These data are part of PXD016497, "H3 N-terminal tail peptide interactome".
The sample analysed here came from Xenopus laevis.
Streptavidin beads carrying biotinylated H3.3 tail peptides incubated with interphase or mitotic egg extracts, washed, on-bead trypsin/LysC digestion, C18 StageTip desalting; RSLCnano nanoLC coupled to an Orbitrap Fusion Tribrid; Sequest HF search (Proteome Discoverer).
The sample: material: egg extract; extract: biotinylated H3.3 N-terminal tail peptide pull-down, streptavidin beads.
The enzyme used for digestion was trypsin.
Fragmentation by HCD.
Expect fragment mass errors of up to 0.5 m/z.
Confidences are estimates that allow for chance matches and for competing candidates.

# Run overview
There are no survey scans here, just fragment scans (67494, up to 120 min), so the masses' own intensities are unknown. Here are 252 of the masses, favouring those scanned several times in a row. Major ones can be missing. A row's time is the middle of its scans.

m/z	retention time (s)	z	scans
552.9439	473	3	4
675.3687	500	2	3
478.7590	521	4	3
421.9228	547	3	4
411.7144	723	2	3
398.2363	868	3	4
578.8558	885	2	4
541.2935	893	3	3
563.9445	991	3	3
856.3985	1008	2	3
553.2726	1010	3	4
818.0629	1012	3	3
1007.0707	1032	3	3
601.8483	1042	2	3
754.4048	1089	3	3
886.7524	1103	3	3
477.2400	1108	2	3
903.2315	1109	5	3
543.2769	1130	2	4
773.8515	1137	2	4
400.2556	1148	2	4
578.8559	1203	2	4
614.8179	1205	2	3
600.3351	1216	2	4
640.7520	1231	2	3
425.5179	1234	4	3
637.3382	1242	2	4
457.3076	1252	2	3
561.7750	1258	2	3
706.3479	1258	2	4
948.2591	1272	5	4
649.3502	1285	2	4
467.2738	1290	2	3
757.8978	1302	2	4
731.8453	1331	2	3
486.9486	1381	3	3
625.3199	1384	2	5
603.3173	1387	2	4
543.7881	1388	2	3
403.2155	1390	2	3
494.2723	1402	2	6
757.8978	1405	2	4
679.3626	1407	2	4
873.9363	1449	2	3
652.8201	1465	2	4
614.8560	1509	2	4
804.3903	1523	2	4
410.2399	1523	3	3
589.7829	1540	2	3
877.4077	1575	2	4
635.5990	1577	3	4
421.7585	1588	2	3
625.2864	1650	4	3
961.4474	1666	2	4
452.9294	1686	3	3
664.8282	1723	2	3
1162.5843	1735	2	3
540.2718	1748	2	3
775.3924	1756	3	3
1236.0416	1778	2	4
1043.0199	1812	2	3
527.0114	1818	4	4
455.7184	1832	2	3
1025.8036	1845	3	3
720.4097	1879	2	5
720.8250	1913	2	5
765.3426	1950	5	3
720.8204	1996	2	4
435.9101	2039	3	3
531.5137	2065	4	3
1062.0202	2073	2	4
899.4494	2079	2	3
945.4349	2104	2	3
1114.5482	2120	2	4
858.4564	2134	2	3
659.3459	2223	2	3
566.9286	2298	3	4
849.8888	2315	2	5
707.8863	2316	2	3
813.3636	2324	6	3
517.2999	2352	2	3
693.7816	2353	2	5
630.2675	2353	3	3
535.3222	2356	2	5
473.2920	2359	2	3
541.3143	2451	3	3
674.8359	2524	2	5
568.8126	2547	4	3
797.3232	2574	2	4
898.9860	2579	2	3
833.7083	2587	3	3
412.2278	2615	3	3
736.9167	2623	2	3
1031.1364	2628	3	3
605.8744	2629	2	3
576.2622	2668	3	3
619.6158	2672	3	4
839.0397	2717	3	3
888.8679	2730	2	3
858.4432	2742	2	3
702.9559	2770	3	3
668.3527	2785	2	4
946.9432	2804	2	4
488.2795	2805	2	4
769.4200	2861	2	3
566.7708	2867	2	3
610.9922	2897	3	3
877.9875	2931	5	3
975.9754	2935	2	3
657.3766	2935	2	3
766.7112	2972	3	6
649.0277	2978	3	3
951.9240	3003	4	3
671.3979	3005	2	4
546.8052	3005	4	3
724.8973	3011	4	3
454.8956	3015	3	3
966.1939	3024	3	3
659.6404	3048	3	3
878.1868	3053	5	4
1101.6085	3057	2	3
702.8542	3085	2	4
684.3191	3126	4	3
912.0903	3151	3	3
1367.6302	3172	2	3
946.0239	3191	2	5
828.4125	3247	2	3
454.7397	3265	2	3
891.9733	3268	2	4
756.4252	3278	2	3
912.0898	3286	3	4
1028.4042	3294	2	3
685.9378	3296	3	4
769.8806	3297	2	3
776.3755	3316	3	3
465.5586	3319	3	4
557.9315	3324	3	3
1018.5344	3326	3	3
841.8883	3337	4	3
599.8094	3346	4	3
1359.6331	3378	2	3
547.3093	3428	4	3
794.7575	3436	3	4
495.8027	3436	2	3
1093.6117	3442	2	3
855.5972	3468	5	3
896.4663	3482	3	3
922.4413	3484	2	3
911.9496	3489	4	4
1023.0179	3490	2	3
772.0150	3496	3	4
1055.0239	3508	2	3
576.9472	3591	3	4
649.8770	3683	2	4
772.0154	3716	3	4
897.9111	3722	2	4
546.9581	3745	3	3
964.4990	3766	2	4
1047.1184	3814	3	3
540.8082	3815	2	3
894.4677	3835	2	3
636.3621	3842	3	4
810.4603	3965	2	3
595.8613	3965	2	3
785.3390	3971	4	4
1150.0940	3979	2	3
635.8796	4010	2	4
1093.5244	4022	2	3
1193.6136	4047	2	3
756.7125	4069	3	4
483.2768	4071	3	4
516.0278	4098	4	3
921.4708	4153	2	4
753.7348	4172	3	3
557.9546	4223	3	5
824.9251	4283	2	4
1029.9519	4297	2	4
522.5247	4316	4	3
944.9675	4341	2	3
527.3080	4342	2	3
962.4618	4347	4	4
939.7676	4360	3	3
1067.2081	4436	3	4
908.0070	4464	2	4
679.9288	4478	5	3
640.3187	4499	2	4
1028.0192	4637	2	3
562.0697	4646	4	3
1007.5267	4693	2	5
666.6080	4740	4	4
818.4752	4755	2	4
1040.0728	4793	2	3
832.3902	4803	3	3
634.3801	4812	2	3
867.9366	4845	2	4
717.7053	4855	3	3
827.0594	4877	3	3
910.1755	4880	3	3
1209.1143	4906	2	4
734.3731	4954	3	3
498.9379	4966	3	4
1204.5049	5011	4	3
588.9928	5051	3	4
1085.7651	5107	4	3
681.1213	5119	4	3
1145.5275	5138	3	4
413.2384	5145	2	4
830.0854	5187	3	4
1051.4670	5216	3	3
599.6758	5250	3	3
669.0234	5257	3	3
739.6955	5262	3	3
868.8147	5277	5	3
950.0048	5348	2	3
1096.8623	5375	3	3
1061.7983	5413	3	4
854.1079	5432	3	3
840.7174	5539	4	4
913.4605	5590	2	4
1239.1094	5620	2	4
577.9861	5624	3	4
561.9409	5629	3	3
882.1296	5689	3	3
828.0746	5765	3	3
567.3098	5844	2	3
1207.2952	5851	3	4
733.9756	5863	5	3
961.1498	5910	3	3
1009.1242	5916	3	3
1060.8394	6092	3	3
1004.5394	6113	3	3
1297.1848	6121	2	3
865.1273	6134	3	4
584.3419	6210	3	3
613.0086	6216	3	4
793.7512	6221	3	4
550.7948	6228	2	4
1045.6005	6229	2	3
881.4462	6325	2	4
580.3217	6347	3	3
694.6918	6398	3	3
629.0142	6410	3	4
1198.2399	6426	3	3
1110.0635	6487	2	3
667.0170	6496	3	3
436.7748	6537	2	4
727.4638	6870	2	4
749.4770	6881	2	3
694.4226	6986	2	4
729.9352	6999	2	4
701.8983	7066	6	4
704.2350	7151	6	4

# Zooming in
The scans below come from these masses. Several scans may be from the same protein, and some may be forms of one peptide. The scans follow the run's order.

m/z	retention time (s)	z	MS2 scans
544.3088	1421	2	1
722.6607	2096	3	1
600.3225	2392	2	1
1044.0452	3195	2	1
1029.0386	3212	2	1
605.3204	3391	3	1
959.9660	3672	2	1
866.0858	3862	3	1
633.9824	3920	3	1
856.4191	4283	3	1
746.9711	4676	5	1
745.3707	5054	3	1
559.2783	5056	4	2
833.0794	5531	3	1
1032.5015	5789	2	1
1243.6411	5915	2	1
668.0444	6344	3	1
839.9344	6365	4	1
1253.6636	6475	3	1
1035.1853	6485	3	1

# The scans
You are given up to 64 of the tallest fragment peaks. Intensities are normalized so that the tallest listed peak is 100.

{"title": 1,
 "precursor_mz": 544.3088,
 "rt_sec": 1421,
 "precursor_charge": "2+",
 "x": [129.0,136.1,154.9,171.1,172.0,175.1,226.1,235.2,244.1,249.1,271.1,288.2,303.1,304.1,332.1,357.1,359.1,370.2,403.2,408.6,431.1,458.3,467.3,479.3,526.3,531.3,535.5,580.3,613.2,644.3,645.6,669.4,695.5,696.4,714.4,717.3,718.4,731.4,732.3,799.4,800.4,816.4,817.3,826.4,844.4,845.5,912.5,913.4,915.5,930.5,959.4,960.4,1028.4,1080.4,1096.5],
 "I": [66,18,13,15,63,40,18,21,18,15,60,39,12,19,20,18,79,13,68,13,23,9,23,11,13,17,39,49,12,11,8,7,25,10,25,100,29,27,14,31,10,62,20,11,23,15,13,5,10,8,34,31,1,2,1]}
Peak labels: y1+ +R = 175.1, y2+ +L = 288.2, y4+ +EN = 531.3, y5+ +I = 644.3, y6+ +S = 731.4, y7+ +L = 844.4, y8+ +D = 959.4, b2+ +KD = 244.1, b3+ +L = 357.1, b7+ = 800.4, y2-NH3+ = 271.1, y6-NH3+ = 714.4, y7-H2O+ = 826.4, b2-H2O+ = 226.1, b6-NH3+ = 669.4, p-H2O++ = 535.5, y6+ M+1 = 732.3, y7+ M+1 = 845.5
Peptide call: KDLSIENLR
Probability: 0.99

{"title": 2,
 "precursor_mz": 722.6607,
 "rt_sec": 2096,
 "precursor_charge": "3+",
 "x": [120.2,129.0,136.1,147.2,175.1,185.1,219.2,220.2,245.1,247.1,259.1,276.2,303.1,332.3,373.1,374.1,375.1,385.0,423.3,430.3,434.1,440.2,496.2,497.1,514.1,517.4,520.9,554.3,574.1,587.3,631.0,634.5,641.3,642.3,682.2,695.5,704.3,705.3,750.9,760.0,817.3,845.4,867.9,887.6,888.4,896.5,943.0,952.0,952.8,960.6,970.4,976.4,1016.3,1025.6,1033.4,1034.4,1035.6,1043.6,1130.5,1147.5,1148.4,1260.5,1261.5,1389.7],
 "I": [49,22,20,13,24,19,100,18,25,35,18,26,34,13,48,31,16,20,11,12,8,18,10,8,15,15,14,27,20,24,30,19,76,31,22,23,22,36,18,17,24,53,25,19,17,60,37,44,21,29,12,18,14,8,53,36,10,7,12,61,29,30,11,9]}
Peak labels: y1+ +R = 175.1, y2+ +Q = 303.1, y3+ +H = 440.2, y4+ +N = 554.3, y5+ +Q = 682.2, y6+ +Y = 845.4, y6++ = 423.3, y7+ +M = 976.4, y8+ +G = 1033.4, y8++ = 517.4, y9+ +N = 1147.5, y9++ = 574.1, y10+ +L = 1260.5, y10++ = 631.0, y11+ +E = 1389.7, y11++ = 695.5, y12++ +E = 760.0, y13++ +D = 817.3, y14++ +T = 867.9, y15++ +G = 896.5, y16++ +Q = 960.6, b2+ +VF = 247.1, y9-NH3+ = 1130.5, y12-H2O++ = 750.9, y15-H2O++ = 887.6, y17-NH3++ = 1025.6, a2+ = 219.2, F immonium = 120.2, Y immonium = 136.1, y8+ M+1 = 1034.4, y9+ M+1 = 1148.4, y10+ M+1 = 1261.5
Peptide call: VFQGTDEELNGMYQNHQR
Probability: 0.99

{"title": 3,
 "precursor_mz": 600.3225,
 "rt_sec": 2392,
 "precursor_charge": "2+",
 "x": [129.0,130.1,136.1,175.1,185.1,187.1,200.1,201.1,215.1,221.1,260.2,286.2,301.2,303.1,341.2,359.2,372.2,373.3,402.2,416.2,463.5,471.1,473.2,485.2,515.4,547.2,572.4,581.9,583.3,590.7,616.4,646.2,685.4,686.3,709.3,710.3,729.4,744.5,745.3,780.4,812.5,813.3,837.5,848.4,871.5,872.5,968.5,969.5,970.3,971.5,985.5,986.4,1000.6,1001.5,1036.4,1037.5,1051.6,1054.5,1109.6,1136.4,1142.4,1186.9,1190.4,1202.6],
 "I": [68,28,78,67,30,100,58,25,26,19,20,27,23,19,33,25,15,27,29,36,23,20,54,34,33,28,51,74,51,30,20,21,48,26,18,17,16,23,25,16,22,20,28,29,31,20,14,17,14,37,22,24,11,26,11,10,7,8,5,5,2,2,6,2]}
Peak labels: y1+ +R = 175.1, y2+ +Q = 303.1, y3+ +V = 402.2, y4+ +A = 473.2, y5+ +V = 572.4, y6+ +L = 685.4, y8+ +GE = 871.5, y9+ +N = 985.5, b2+ +DV = 215.1, b7-H2O+ = 709.3, b8-H2O+ = 780.4, a2+ = 187.1, a3+ = 301.2, y6+ M+1 = 686.3, y8+ M+1 = 872.5
Peptide call: DVNGELVAVQR
Probability: 0.99

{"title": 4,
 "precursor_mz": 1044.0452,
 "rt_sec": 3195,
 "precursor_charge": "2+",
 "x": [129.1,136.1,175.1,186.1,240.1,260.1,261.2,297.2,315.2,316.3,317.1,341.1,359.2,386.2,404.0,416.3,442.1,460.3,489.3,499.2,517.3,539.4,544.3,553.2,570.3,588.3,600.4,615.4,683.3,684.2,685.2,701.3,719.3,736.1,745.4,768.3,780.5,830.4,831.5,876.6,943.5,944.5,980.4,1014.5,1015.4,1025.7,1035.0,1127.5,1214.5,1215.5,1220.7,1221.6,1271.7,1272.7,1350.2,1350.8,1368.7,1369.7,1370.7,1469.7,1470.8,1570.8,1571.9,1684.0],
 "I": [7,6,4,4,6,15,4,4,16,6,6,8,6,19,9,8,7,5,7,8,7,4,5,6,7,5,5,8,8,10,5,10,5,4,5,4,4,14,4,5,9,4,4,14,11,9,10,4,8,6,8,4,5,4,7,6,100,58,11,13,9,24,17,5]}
Peak labels: y3+ +PAK = 315.2, y4+ +T = 416.3, y5+ +Q = 544.3, y6+ +A = 615.4, y8+ +SQ = 830.4, y9+ +L = 943.5, y10+ +A = 1014.5, y12+ +SI = 1214.5, y13+ +G = 1271.7, y14+ +P = 1368.7, y15+ +T = 1469.7, y16+ +T = 1570.8, y17+ +I = 1684.0, b2+ +MQ = 260.1, b3+ +G = 317.1, b4+ +S = 404.0, b5+ +I = 517.3, b7+ +TT = 719.3, y1-H2O+ = 129.1, y3-H2O+ = 297.2, y14-H2O+ = 1350.8, b4-H2O+ = 386.2, b5-H2O+ = 499.2, b6-H2O+ = 600.4, b7-H2O+ = 701.3, a5+ = 489.3, p-H2O++ = 1035.0, y8+ M+1 = 831.5, y9+ M+1 = 944.5, y10+ M+1 = 1015.4, y12+ M+1 = 1215.5, y13+ M+1 = 1272.7, y14+ M+1 = 1369.7, y15+ M+1 = 1470.8, y16+ M+1 = 1571.9
Peptide call: MQGSITTPGSIALSQAQTPAK
Probability: 0.99

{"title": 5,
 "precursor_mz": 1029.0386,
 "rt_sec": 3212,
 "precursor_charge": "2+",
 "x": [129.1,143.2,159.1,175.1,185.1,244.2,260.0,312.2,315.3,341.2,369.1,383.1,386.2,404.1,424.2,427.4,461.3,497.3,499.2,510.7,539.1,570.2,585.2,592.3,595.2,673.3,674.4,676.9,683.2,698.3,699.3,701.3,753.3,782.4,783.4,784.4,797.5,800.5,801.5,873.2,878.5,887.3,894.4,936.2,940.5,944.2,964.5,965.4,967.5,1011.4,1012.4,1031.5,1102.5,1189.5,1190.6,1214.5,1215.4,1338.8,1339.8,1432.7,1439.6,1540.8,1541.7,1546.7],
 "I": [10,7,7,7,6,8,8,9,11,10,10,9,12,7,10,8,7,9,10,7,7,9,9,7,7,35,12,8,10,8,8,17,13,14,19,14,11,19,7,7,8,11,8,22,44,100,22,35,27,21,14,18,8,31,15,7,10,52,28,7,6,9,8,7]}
Peak labels: y3+ +PAK = 315.3, y6+ +AQA = 585.2, y8+ +SQ = 800.5, y14+ = 1338.8, y15+ +T = 1439.6, y16+ +T = 1540.8, b2+ +MQ = 260.0, b4+ +GS = 404.1, b9+ = 873.2, y1-H2O+ = 129.1, y4-NH3+ = 369.1, y5-NH3+ = 497.3, y8-H2O+ = 782.4, y8-NH3+ = 783.4, y10-NH3+ = 967.5, b5-H2O+ = 499.2, b7-H2O+ = 701.3, y4+ or b4-H2O+ = 386.2, y8+ M+1 = 801.5, y14+ M+1 = 1339.8, y16+ M+1 = 1541.7
Peptide call: MQGSITTPGSIALSQAQAPAK
Probability: 0.99

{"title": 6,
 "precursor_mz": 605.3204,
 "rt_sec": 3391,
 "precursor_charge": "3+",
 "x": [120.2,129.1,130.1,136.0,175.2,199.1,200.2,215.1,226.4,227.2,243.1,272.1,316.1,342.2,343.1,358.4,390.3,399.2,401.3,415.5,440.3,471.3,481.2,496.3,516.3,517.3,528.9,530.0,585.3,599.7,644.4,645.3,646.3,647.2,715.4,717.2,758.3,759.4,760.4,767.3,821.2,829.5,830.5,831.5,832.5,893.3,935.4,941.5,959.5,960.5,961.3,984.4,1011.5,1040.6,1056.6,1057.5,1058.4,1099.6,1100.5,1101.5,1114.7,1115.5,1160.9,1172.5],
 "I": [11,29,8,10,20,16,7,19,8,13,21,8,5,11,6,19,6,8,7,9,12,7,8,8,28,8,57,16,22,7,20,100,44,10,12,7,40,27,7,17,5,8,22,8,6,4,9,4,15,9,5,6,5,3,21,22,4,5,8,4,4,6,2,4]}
Peak labels: y1+ +R = 175.2, y3+ +LI = 401.3, y4+ +D = 516.3, y5+ +K = 644.4, y6+ +A = 715.4, y6++ = 358.4, y7+ +D = 830.5, y8+ +E = 959.5, y9+ +P = 1056.6, y9++ = 528.9, y10++ +I = 585.3, y14++ = 829.5, b3+ +RIE = 399.2, b5+ +MD = 645.3, b6+ +I = 758.3, b8+ +PE = 984.4, y8-H2O+ = 941.5, y8-H2O++ = 471.3, a1+ = 129.1, y4+ M+1 = 517.3, b5+ M+1 = 646.3, y7+ M+1 = 831.5, y8+ M+1 = 960.5
Peptide call: RIEMDIPEDAKDLIR
Probability: 0.99

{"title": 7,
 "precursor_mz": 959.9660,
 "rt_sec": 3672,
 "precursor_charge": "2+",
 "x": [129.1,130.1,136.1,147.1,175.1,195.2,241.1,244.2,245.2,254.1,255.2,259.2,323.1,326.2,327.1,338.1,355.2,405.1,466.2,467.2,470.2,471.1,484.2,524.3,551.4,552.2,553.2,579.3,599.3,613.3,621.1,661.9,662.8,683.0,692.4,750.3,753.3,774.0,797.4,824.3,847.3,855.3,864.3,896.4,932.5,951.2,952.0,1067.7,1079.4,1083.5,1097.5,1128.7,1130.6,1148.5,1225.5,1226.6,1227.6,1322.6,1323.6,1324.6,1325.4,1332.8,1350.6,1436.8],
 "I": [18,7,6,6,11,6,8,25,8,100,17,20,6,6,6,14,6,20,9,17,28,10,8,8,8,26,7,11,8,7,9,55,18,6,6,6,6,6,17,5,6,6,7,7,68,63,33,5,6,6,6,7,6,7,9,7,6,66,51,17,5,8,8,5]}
Peak labels: y1+ +R = 175.1, y8+ = 896.4, y11+ +PMT = 1225.5, y11++ = 613.3, y12+ +P = 1322.6, y12++ = 661.9, y15++ +EEL = 847.3, b3+ +QPE = 355.2, b4+ +E = 484.2, b3-NH3+ = 338.1, b4-H2O+ = 466.2, b4-NH3+ = 467.2, b5-H2O+ = 579.3, p-H2O++ = 951.2, Y immonium = 136.1, y11+ M+1 = 1226.6, y12+ M+1 = 1323.6
Peptide call: QPEELPPMTSASEYAIR
Probability: 0.98

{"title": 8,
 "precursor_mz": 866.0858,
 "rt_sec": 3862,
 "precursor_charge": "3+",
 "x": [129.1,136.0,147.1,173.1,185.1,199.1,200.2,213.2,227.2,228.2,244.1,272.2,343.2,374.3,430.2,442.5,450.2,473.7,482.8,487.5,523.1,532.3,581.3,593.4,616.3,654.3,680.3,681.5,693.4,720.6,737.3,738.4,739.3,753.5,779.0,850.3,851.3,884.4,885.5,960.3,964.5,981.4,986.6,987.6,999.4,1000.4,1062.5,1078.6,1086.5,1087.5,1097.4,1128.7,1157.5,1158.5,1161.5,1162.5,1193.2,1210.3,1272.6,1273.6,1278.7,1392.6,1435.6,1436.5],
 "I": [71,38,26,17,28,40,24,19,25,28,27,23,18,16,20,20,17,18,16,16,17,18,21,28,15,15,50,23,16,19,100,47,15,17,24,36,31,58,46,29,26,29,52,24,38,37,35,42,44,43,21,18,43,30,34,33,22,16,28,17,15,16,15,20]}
Peak labels: y2+ +PR = 272.2, y4+ +SA = 430.2, y5+ +Y = 593.4, y6+ +S = 680.3, y7+ +G = 737.3, y8+ +F = 884.4, y9+ +D = 999.4, y10+ +S = 1086.5, y11+ +A = 1157.5, y12+ +D = 1272.6, y13+ +Y = 1435.6, b8+ = 850.3, b10+ +IV = 1062.5, b11+ +V = 1161.5, b13++ +YD = 720.6, y9-H2O+ = 981.4, y3+ or a4+ = 343.2, b6-H2O+ or b11++ = 581.3, Y immonium = 136.0, y6+ M+1 = 681.5, y7+ M+1 = 738.4, y11+ M+1 = 1158.5, y12+ M+1 = 1273.6
Peptide call: LGISNNNHIVVYDASDFGSYSAPR
Probability: 0.99

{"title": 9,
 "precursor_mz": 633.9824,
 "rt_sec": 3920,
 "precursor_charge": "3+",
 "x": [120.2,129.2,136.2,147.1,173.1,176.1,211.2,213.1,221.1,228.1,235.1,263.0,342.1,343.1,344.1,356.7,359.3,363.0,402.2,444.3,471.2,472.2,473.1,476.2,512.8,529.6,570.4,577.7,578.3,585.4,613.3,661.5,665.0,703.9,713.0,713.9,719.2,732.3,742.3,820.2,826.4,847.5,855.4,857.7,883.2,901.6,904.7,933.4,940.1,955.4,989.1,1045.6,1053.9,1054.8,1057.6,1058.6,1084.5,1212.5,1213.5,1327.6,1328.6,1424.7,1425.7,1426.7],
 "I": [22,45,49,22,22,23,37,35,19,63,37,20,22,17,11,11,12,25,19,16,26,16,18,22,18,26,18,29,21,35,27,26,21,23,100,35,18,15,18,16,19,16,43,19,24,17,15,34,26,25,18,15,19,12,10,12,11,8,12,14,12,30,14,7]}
Peak labels: y1+ +K = 147.1, y3+ +TD = 363.0, y5+ +HI = 613.3, y6+ +E = 742.3, y7+ +L = 855.4, y10+ +EEV = 1212.5, y11+ +D = 1327.6, b2+ +VQ = 228.1, b9+ = 1045.6, b14++ = 820.2, y1-H2O+ = 129.2, b2-NH3+ = 211.2, y4+ or b4+ = 476.2, b12-H2O++ or y12-H2O++ = 703.9, y12++ or b12++ = 713.0, y12+ or b12+ = 1424.7, y11+ M+1 = 1328.6
Peptide call: VQFTPDEEVLEHITDK
Probability: 0.99

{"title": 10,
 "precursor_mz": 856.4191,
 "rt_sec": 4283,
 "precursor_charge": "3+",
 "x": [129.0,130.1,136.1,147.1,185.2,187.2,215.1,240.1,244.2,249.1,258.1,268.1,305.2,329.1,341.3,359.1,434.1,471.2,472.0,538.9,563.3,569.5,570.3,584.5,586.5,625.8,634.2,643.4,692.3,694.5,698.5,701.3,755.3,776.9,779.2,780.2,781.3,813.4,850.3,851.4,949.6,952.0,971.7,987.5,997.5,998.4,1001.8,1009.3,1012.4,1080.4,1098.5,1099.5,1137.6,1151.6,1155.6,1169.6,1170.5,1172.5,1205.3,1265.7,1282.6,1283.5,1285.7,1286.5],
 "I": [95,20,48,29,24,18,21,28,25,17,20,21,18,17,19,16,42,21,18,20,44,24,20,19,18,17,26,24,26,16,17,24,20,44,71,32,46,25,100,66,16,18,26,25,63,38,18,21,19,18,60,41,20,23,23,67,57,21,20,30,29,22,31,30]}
Peak labels: y1+ +K = 147.1, y3+ +SA = 305.2, y4+ +E = 434.1, y5+ +E = 563.3, y6+ +E = 692.3, y7+ +S = 779.2, y8+ +A = 850.3, y9+ +F = 997.5, y10+ +T = 1098.5, y11+ +A = 1169.6, y12+ +I = 1282.6, y13++ +L = 698.5, y15++ +ET = 813.4, b4+ = 471.2, b10+ = 1172.5, b11+ +L = 1285.7, b11++ = 643.4, y1-H2O+ = 129.0, y10-H2O+ = 1080.4, b14-H2O++ = 776.9, y7+ M+1 = 780.2, y8+ M+1 = 851.4, y9+ M+1 = 998.4, y10+ M+1 = 1099.5, y11+ M+1 = 1170.5, y12+ M+1 = 1283.5, b11+ M+1 = 1286.5
Peptide call: LKNDVDEQETLIATFASEEESAK
Probability: 0.99

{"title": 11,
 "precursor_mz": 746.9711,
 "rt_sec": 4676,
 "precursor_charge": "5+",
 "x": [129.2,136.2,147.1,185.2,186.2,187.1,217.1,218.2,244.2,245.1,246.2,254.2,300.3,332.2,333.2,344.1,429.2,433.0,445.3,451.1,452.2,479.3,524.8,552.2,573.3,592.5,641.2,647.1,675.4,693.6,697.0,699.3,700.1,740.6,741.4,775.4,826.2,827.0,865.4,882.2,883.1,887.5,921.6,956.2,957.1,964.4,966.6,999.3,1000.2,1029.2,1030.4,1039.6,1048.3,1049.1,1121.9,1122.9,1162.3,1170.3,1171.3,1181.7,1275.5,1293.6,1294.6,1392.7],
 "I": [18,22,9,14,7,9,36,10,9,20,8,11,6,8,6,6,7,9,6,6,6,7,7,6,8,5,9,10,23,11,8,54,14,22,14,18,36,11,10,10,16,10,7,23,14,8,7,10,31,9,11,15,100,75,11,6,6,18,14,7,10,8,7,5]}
Peak labels: y4+ = 573.3, y11++ = 675.4, y13++ +AE = 775.4, y14++ +T = 826.2, y16++ +FL = 956.2, y18++ +PS = 1048.3, y18+++ = 699.3, y19++ +F = 1121.9, y20++ +P = 1170.3, b2+ +EG = 187.1, b3+ +I = 300.3, b4+ +E = 429.2, b11++ = 524.8, b13+ +MN = 1293.6, b14+ +V = 1392.7, b14++ = 697.0, b11-H2O+ = 1030.4, y10++ or b13++ = 647.1, b13-H2O+ or y10-NH3+ = 1275.5, Y immonium = 136.2, b13+ M+1 = 1294.6
Peptide call: EGIEPGHISGAMNVPFPSFLTAEGYEKSPDEIRR
Probability: 0.99

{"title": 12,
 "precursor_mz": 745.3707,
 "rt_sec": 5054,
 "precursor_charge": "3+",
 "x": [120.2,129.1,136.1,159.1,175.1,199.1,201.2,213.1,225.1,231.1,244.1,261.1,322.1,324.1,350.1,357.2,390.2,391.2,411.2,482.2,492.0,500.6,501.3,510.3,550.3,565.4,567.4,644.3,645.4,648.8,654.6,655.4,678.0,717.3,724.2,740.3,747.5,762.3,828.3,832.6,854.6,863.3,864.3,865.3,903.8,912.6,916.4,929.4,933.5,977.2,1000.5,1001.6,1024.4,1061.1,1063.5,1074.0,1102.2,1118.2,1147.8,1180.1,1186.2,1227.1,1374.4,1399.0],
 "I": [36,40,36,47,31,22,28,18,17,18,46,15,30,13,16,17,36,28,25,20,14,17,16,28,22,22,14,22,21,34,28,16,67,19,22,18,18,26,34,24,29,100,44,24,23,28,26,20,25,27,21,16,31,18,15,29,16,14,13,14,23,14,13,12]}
Peak labels: y1+ +R = 175.1, y6+ = 762.3, y7+ +T = 863.3, y8+ +H = 1000.5, y15++ = 912.6, y16+++ +H = 654.6, y17++ +S = 1024.4, y18++ +V = 1074.0, b4+ = 411.2, b5+ +V = 510.3, b7+ +TE = 740.3, y9-H2O++ = 565.4, a2+ = 159.1, F immonium = 120.2, y7+ M+1 = 864.3, y8+ M+1 = 1001.6
Peptide call: SVSHVTEAEFFHTIETLMR
Probability: 0.99

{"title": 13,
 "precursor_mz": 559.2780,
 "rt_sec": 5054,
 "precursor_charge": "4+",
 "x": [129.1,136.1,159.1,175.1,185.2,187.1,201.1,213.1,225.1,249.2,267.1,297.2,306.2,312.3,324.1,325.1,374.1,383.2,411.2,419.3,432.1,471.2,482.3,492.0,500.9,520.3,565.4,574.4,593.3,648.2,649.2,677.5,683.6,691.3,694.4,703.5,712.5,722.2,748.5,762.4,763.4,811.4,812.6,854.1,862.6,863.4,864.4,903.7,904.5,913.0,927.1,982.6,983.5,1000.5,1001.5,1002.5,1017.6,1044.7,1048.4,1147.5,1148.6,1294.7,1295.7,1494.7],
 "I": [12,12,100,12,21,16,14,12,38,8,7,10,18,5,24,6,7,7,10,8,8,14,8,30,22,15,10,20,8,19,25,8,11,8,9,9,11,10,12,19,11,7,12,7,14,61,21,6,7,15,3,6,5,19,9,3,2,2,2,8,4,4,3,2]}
The same neutral mass as scan 12, in a different charge state and at about the same time. Shared peaks include scan 12's b4+, y1+, y6+, y7+ and y8+.
Peak labels: y1+ +R = 175.1, y3+ +LM = 419.3, y4+ +T = 520.3, y5+ +E = 649.2, y6+ +I = 762.4, y7+ +T = 863.4, y8+ +H = 1000.5, y8++ = 500.9, y9+ +F = 1147.5, y9++ = 574.4, y10+ +F = 1294.7, y10++ = 648.2, y11++ +E = 712.5, y12+ +A = 1494.7, y13++ +E = 812.6, y17+++ = 683.6, b2+ +SV = 187.1, b4+ +SH = 411.2, b8+ = 811.4, b13+++ = 492.0, y8-H2O+ = 982.6, y9-H2O++ = 565.4, y11-H2O++ = 703.5, y14-H2O++ = 854.1, y15-H2O++ = 903.7, b6-H2O+ = 593.3, a2+ = 159.1, a5+ = 482.3, y2+ or b6++ = 306.2, b12-H2O++ or y17-H2O+++ = 677.5, y6+ M+1 = 763.4, y7+ M+1 = 864.4, y8+ M+1 = 1001.5, y9+ M+1 = 1148.6, y10+ M+1 = 1295.7
Peptide call: SVSHVTEAEFFHTIETLMR
Probability: 0.99

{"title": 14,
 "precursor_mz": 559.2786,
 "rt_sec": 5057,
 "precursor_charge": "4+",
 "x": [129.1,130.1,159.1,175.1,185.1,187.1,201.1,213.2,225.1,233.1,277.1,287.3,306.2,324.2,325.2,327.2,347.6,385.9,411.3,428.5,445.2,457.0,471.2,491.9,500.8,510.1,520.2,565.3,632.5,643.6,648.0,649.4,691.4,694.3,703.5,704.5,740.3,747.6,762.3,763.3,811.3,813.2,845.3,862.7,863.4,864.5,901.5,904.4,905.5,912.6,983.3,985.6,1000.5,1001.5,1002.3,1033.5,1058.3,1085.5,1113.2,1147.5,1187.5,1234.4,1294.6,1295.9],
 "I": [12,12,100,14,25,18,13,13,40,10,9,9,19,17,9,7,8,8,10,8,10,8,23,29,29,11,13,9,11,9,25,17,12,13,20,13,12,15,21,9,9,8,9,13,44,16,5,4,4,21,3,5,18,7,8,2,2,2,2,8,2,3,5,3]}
The same precursor as scan 13 and at about the same time. Shared peaks include scan 13's y5+, y6+, y7+, y8+, y8++, y9+, y10+ and y10++.
Peak labels: y1+ +R = 175.1, y2+ +M = 306.2, y4+ +TL = 520.2, y5+ +E = 649.4, y6+ +I = 762.3, y7+ +T = 863.4, y8+ +H = 1000.5, y8++ = 500.8, y9+ +F = 1147.5, y10+ +F = 1294.6, y10++ = 648.0, y15++ = 912.6, b2+ +SV = 187.1, b4+ +SH = 411.3, b7+ +VTE = 740.3, b8+ +A = 811.3, b11+ +EFF = 1234.4, y9-H2O++ = 565.3, y11-H2O++ = 703.5, a2+ = 159.1, b13+++ or y8-H2O++ = 491.9, y6+ M+1 = 763.3, y7+ M+1 = 864.5, y8+ M+1 = 1001.5
Peptide call: SVSHVTEAEFFHTIETLMR
Probability: 0.99

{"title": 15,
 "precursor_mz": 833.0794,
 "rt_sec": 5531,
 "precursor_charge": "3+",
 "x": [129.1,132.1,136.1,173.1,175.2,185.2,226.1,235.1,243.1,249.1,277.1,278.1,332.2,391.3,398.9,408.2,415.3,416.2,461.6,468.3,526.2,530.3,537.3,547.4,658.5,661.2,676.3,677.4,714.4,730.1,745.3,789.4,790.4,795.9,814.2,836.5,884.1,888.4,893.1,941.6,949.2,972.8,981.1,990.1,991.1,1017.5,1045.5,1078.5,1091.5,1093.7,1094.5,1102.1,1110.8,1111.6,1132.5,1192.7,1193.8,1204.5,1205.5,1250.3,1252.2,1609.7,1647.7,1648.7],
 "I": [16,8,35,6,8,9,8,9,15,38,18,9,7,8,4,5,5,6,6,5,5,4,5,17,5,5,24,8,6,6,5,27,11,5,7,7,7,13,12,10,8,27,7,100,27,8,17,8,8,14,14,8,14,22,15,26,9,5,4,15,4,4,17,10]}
Peak labels: y1+ +R = 175.2, y3+ +LQ = 416.2, y4+ +M = 547.4, y5+ +E = 676.3, y6+ +L = 789.4, y7+ +V = 888.4, y8+ +E = 1017.5, y9+ +D = 1132.5, y14+ = 1647.7, y15++ +H = 893.1, y16++ +P = 941.6, y17++ +P = 990.1, y19++ +NQ = 1110.8, y20++ +Y = 1192.7, b2+ +IY = 277.1, b3+ +N = 391.3, b14+ = 1609.7, y4-NH3+ = 530.3, y15-H2O++ = 884.1, y17-H2O++ = 981.1, y19-H2O++ = 1102.1, a2+ = 249.1, y18-NH3++ or y18-H2O++ = 1045.5, Y immonium = 136.1, y5+ M+1 = 677.4, y6+ M+1 = 790.4, y14+ M+1 = 1648.7
Peptide call: IYNQPPHPTMSVDEVLEMLQR
Probability: 0.99

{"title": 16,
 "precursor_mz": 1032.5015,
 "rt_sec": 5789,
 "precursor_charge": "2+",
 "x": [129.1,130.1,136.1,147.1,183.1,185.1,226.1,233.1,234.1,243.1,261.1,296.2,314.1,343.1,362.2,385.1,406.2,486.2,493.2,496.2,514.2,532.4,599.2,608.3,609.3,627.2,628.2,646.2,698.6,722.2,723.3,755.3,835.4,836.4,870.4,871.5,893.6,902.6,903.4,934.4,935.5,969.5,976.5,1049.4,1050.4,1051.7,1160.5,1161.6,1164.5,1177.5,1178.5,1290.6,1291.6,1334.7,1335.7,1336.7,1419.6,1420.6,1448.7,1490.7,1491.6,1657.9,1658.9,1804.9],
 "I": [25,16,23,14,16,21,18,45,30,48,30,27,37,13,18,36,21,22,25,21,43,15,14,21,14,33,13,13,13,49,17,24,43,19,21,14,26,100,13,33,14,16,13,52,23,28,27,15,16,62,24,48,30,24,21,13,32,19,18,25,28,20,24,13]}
Peak labels: y1+ +K = 147.1, y2+ +S = 234.1, y3+ +Q = 362.2, y4+ +M = 493.2, y5+ +D = 608.3, y6+ +N = 722.2, y7+ +I = 835.4, y8+ +V = 934.4, y9+ +D = 1049.4, y10+ +Q = 1177.5, y11+ +L = 1290.6, y12+ +E = 1419.6, y13+ +A = 1490.7, y16++ +PSE = 902.6, b2+ +IF = 261.1, y1-H2O+ = 129.1, y10-NH3+ = 1160.5, b2-H2O+ = 243.1, b6-H2O+ = 627.2, b8-NH3+ = 870.4, a2+ = 233.1, b6-H2O+ M+1 = 628.2, y6+ M+1 = 723.3, y7+ M+1 = 836.4, b8-NH3+ M+1 = 871.5, y8+ M+1 = 935.5, y9+ M+1 = 1050.4, y10-NH3+ M+1 = 1161.6, y10+ M+1 = 1178.5, y11+ M+1 = 1291.6, y12+ M+1 = 1420.6, y13+ M+1 = 1491.6
Peptide call: IFPSEAELQDVINDMQSK
Probability: 0.99

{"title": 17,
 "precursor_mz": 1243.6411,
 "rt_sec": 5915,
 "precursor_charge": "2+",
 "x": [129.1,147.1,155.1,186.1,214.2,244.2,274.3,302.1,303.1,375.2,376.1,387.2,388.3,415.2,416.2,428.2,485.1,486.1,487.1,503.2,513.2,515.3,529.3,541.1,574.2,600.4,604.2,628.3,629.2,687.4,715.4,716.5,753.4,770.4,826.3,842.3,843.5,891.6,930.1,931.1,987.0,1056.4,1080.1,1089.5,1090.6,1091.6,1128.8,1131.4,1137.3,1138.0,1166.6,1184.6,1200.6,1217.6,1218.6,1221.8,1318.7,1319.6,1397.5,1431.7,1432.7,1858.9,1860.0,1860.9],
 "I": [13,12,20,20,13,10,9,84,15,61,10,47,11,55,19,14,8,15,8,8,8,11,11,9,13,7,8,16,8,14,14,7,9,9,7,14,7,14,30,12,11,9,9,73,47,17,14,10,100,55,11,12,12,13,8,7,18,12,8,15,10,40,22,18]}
Peak labels: y1+ +K = 147.1, y3+ +PM = 375.2, y4+ +Q = 503.2, y5+ +A = 574.2, y6+ +L = 687.4, y8+ +GF = 891.6, y10+ +PT = 1089.5, y11+ +Q = 1217.6, y12+ +T = 1318.7, y13+ +L = 1431.7, y17+ = 1858.9, y17++ = 930.1, y18++ +L = 987.0, y21++ +PGF = 1137.3, b2+ +NV = 214.2, b5+ +PGF = 515.3, b6+ +L = 628.3, b8+ +PT = 826.3, y1-H2O+ = 129.1, y4-NH3+ = 486.1, y11-NH3+ = 1200.6, a2+ = 186.1, y3+ M+1 = 376.1, b6+ M+1 = 629.2, y10+ M+1 = 1090.6, y11+ M+1 = 1218.6, y12+ M+1 = 1319.6, y13+ M+1 = 1432.7, y17+ M+1 = 1860.0
Peptide call: NVPGFLPTNDLTQPTGFLAQPMK
Probability: 0.99

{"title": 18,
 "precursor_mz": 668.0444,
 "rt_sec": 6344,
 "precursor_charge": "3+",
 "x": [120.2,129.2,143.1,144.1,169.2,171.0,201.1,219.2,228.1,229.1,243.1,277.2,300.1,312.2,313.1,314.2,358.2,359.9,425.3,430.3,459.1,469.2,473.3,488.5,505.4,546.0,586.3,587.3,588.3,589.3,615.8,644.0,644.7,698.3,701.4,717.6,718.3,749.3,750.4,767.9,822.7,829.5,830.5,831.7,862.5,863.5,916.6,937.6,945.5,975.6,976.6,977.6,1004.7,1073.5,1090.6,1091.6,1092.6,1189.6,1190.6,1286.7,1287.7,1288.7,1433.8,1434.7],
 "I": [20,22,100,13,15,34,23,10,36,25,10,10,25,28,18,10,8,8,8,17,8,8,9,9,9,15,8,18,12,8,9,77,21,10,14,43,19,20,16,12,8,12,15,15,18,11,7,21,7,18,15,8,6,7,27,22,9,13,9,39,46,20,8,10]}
Peak labels: y3+ +PWK = 430.3, y4+ +R = 586.3, y5+ +Y = 749.3, y6+ +I = 862.5, y7+ +L = 975.6, y7++ = 488.5, y8+ +D = 1090.6, y8++ = 546.0, y9+ +V = 1189.6, y10+ +P = 1286.7, y10++ = 644.0, y11+ +F = 1433.8, y11++ = 717.6, y13++ +EV = 831.7, y15++ +GI = 916.6, b2+ +GL = 171.0, b3+ +G = 228.1, y8-NH3+ = 1073.5, y13-H2O++ = 822.7, b7-H2O+ = 698.3, b10-H2O++ = 505.4, a2+ = 143.1, F immonium = 120.2, y6+ M+1 = 863.5, y8+ M+1 = 1091.6, y9+ M+1 = 1190.6
Peptide call: GLGIEVFPVDLIYRPWK
Probability: 0.99

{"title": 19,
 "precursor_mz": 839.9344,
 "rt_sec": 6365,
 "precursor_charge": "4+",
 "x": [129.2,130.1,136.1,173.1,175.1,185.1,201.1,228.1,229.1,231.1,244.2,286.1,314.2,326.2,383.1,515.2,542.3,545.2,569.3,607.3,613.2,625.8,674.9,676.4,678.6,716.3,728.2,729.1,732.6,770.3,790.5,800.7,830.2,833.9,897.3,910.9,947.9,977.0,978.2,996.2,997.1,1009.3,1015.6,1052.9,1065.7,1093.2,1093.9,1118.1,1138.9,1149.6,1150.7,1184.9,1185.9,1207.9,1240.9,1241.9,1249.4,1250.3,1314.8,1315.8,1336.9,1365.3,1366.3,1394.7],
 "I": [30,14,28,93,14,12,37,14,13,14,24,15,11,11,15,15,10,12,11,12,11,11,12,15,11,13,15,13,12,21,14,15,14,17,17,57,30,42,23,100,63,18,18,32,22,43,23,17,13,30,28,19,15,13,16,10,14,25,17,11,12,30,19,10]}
Peak labels: y1+ +R = 175.1, y5+ = 676.4, y15+++ = 613.2, y17++ +PG = 996.2, y19++ +GH = 1093.2, y20++ +L = 1149.6, y21+++ +A = 790.5, y26+++ = 977.0, y28+++ +LN = 1052.9, b2+ +SI = 201.1, b3+ +L = 314.2, b5+ +NS = 515.2, a2+ = 173.1, a3+ or y2-NH3+ = 286.1
Peptide call: SILNSITEEALGHPGAFRSPLDQMDFILQR isolated at M+1
Probability: 0.90

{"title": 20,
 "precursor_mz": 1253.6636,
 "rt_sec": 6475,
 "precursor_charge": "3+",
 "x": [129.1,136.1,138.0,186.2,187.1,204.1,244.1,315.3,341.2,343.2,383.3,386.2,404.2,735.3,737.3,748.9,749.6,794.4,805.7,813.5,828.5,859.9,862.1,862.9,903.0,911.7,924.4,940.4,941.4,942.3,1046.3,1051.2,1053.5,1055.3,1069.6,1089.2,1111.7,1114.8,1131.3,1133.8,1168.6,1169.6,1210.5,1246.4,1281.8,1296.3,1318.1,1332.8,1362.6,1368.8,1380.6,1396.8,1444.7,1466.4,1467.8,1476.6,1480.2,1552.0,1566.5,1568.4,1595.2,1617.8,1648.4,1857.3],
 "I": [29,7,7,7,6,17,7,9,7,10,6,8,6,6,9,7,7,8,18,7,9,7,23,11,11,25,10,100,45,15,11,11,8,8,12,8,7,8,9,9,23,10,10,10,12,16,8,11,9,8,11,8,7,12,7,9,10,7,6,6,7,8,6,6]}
Peak labels: y3+ +QEK = 404.2, y8+ = 940.4, y9+ +E = 1069.6, y10+ +V = 1168.6, y11+ +I = 1281.8, y29++ = 1568.4, b2+ +KD = 244.1, b3+ +V = 343.2, b7+ = 737.3, b10+ +NTT = 1053.5, b14++ = 748.9, b15++ +L = 805.7, b16++ +L = 862.1, b17++ +V = 911.7, b20++ +ATD = 1055.3, b21++ +L = 1111.7, b25++ = 1296.3, y1-H2O+ = 129.1, y3-H2O+ = 386.2, b20-H2O++ = 1046.3, a3+ = 315.3, y8+ M+1 = 941.4, y10+ M+1 = 1169.6
Peptide call: KDVPPSINTTNIDTLLVATDLAGQIVEPPENVQEK
Probability: 0.50
Alternative assignments: KDVPPSINTTNIDTLLVATDLAGQLVEPPENVQEK 0.50

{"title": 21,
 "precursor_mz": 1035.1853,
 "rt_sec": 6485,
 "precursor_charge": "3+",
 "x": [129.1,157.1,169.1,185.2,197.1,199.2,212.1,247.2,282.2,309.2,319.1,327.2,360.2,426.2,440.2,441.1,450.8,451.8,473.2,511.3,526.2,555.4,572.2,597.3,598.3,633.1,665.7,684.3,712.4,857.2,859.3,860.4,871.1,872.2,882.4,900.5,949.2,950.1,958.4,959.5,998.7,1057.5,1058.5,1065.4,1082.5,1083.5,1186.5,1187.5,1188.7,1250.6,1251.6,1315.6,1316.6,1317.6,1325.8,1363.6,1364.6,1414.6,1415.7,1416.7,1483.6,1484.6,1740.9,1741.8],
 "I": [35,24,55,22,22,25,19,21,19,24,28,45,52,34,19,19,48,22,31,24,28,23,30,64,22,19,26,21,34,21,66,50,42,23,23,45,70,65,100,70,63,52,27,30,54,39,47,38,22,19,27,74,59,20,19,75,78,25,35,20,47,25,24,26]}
Peak labels: y4+ = 526.2, y5+ +A = 597.3, y6+ +D = 712.4, y7+ +F = 859.3, y8+ +V = 958.4, y9+ +V = 1057.5, y10+ +E = 1186.5, y11+ +E = 1315.6, y12+ +V = 1414.6, y15+ +PTQ = 1740.9, y15++ = 871.1, b5+ = 572.2, b8+ +PNV = 882.4, b10+ +EA = 1082.5, b12+ +PA = 1250.6, b13+ +L = 1363.6, y1-H2O+ = 157.1, b2-NH3+ = 169.1, b4-NH3+ = 426.2, b10-NH3+ = 1065.4, y5+ M+1 = 598.3, y9+ M+1 = 1058.5, b10+ M+1 = 1083.5, y10+ M+1 = 1187.5, y11+ M+1 = 1316.6, b13+ M+1 = 1364.6, y15+ M+1 = 1741.8
Peptide call: GKQEEPNVEAPALPTQVEEVVFDAGFFR
Probability: 0.99

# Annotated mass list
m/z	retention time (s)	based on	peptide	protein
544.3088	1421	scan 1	KDLSIENLR	dlgap5.S
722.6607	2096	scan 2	VFQGTDEELNGMYQNHQR	rad50.L
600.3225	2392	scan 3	DVNGELVAVQR	rad50.L
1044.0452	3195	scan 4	MQGSITTPGSIALSQAQTPAK	cnot1.S
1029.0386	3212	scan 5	MQGSITTPGSIALSQAQAPAK	a variant or close relative of cnot1.S
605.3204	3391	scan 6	RIEMDIPEDAKDLIR	dlgap5.S
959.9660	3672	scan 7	QPEELPPMTSASEYAIR	cnot1.S
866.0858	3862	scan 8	LGISNNNHIVVYDASDFGSYSAPR	mpst.L
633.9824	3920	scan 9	VQFTPDEEVLEHITDK	orc2
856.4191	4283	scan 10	LKNDVDEQETLIATFASEEESAK	rad50.L
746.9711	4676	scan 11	EGIEPGHISGAMNVPFPSFLTAEGYEKSPDEIRR	mpst.L
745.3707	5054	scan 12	SVSHVTEAEFFHTIETLMR	cnot1.S
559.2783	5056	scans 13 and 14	SVSHVTEAEFFHTIETLMR	cnot1.S
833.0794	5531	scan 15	IYNQPPHPTMSVDEVLEMLQR	cnot1.S
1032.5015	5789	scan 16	IFPSEAELQDVINDMQSK	rad50.L
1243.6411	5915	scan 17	NVPGFLPTNDLTQPTGFLAQPMK	cnot1.S
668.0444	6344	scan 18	GLGIEVFPVDLIYRPWK	cnot1.S
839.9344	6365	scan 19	SILNSITEEALGHPGAFRSPLDQMDFILQR isolated at M+1	orc2
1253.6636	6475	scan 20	KDVPPSINTTNIDTLLVATDLAGQIVEPPENVQEK (I or L uncertain)	cnot1.S
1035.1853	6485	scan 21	GKQEEPNVEAPALPTQVEEVVFDAGFFR	dlgap5.S

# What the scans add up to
- Scans 1, 6 and 21: 3 peptides of Disks large-associated protein 5 isoform X1 (dlgap5.S, A0A8J0TQ27). These scans cover residues 29-37, 503-517 and 632-659 of its 871 residues.
- Scans 2, 3, 10 and 16: 4 peptides of DNA repair protein RAD50.L (rad50.L, A0A1L8GXM0). These scans cover residues 88-98, 296-313, 687-704 and 764-786 of its 1312 residues.
- Scans 4, 5, 7, 12, 13, 14, 15, 17, 18 and 20: 8 peptides of CCR4-NOT transcription complex subunit 1 isoform X1 (cnot1.S, A0A8J0V6Y7) or of its close relatives.
- Scans 8 and 11: 2 peptides of Thiosulfate sulfurtransferase (mpst.L, Q6DFI3). These scans cover residues 90-113 and 200-233 of its 299 residues.
- Scans 9 and 19: 2 peptides of Origin recognition complex subunit 2 (orc2, Q91628). These scans cover residues 14-29 and 331-360 of its 558 residues.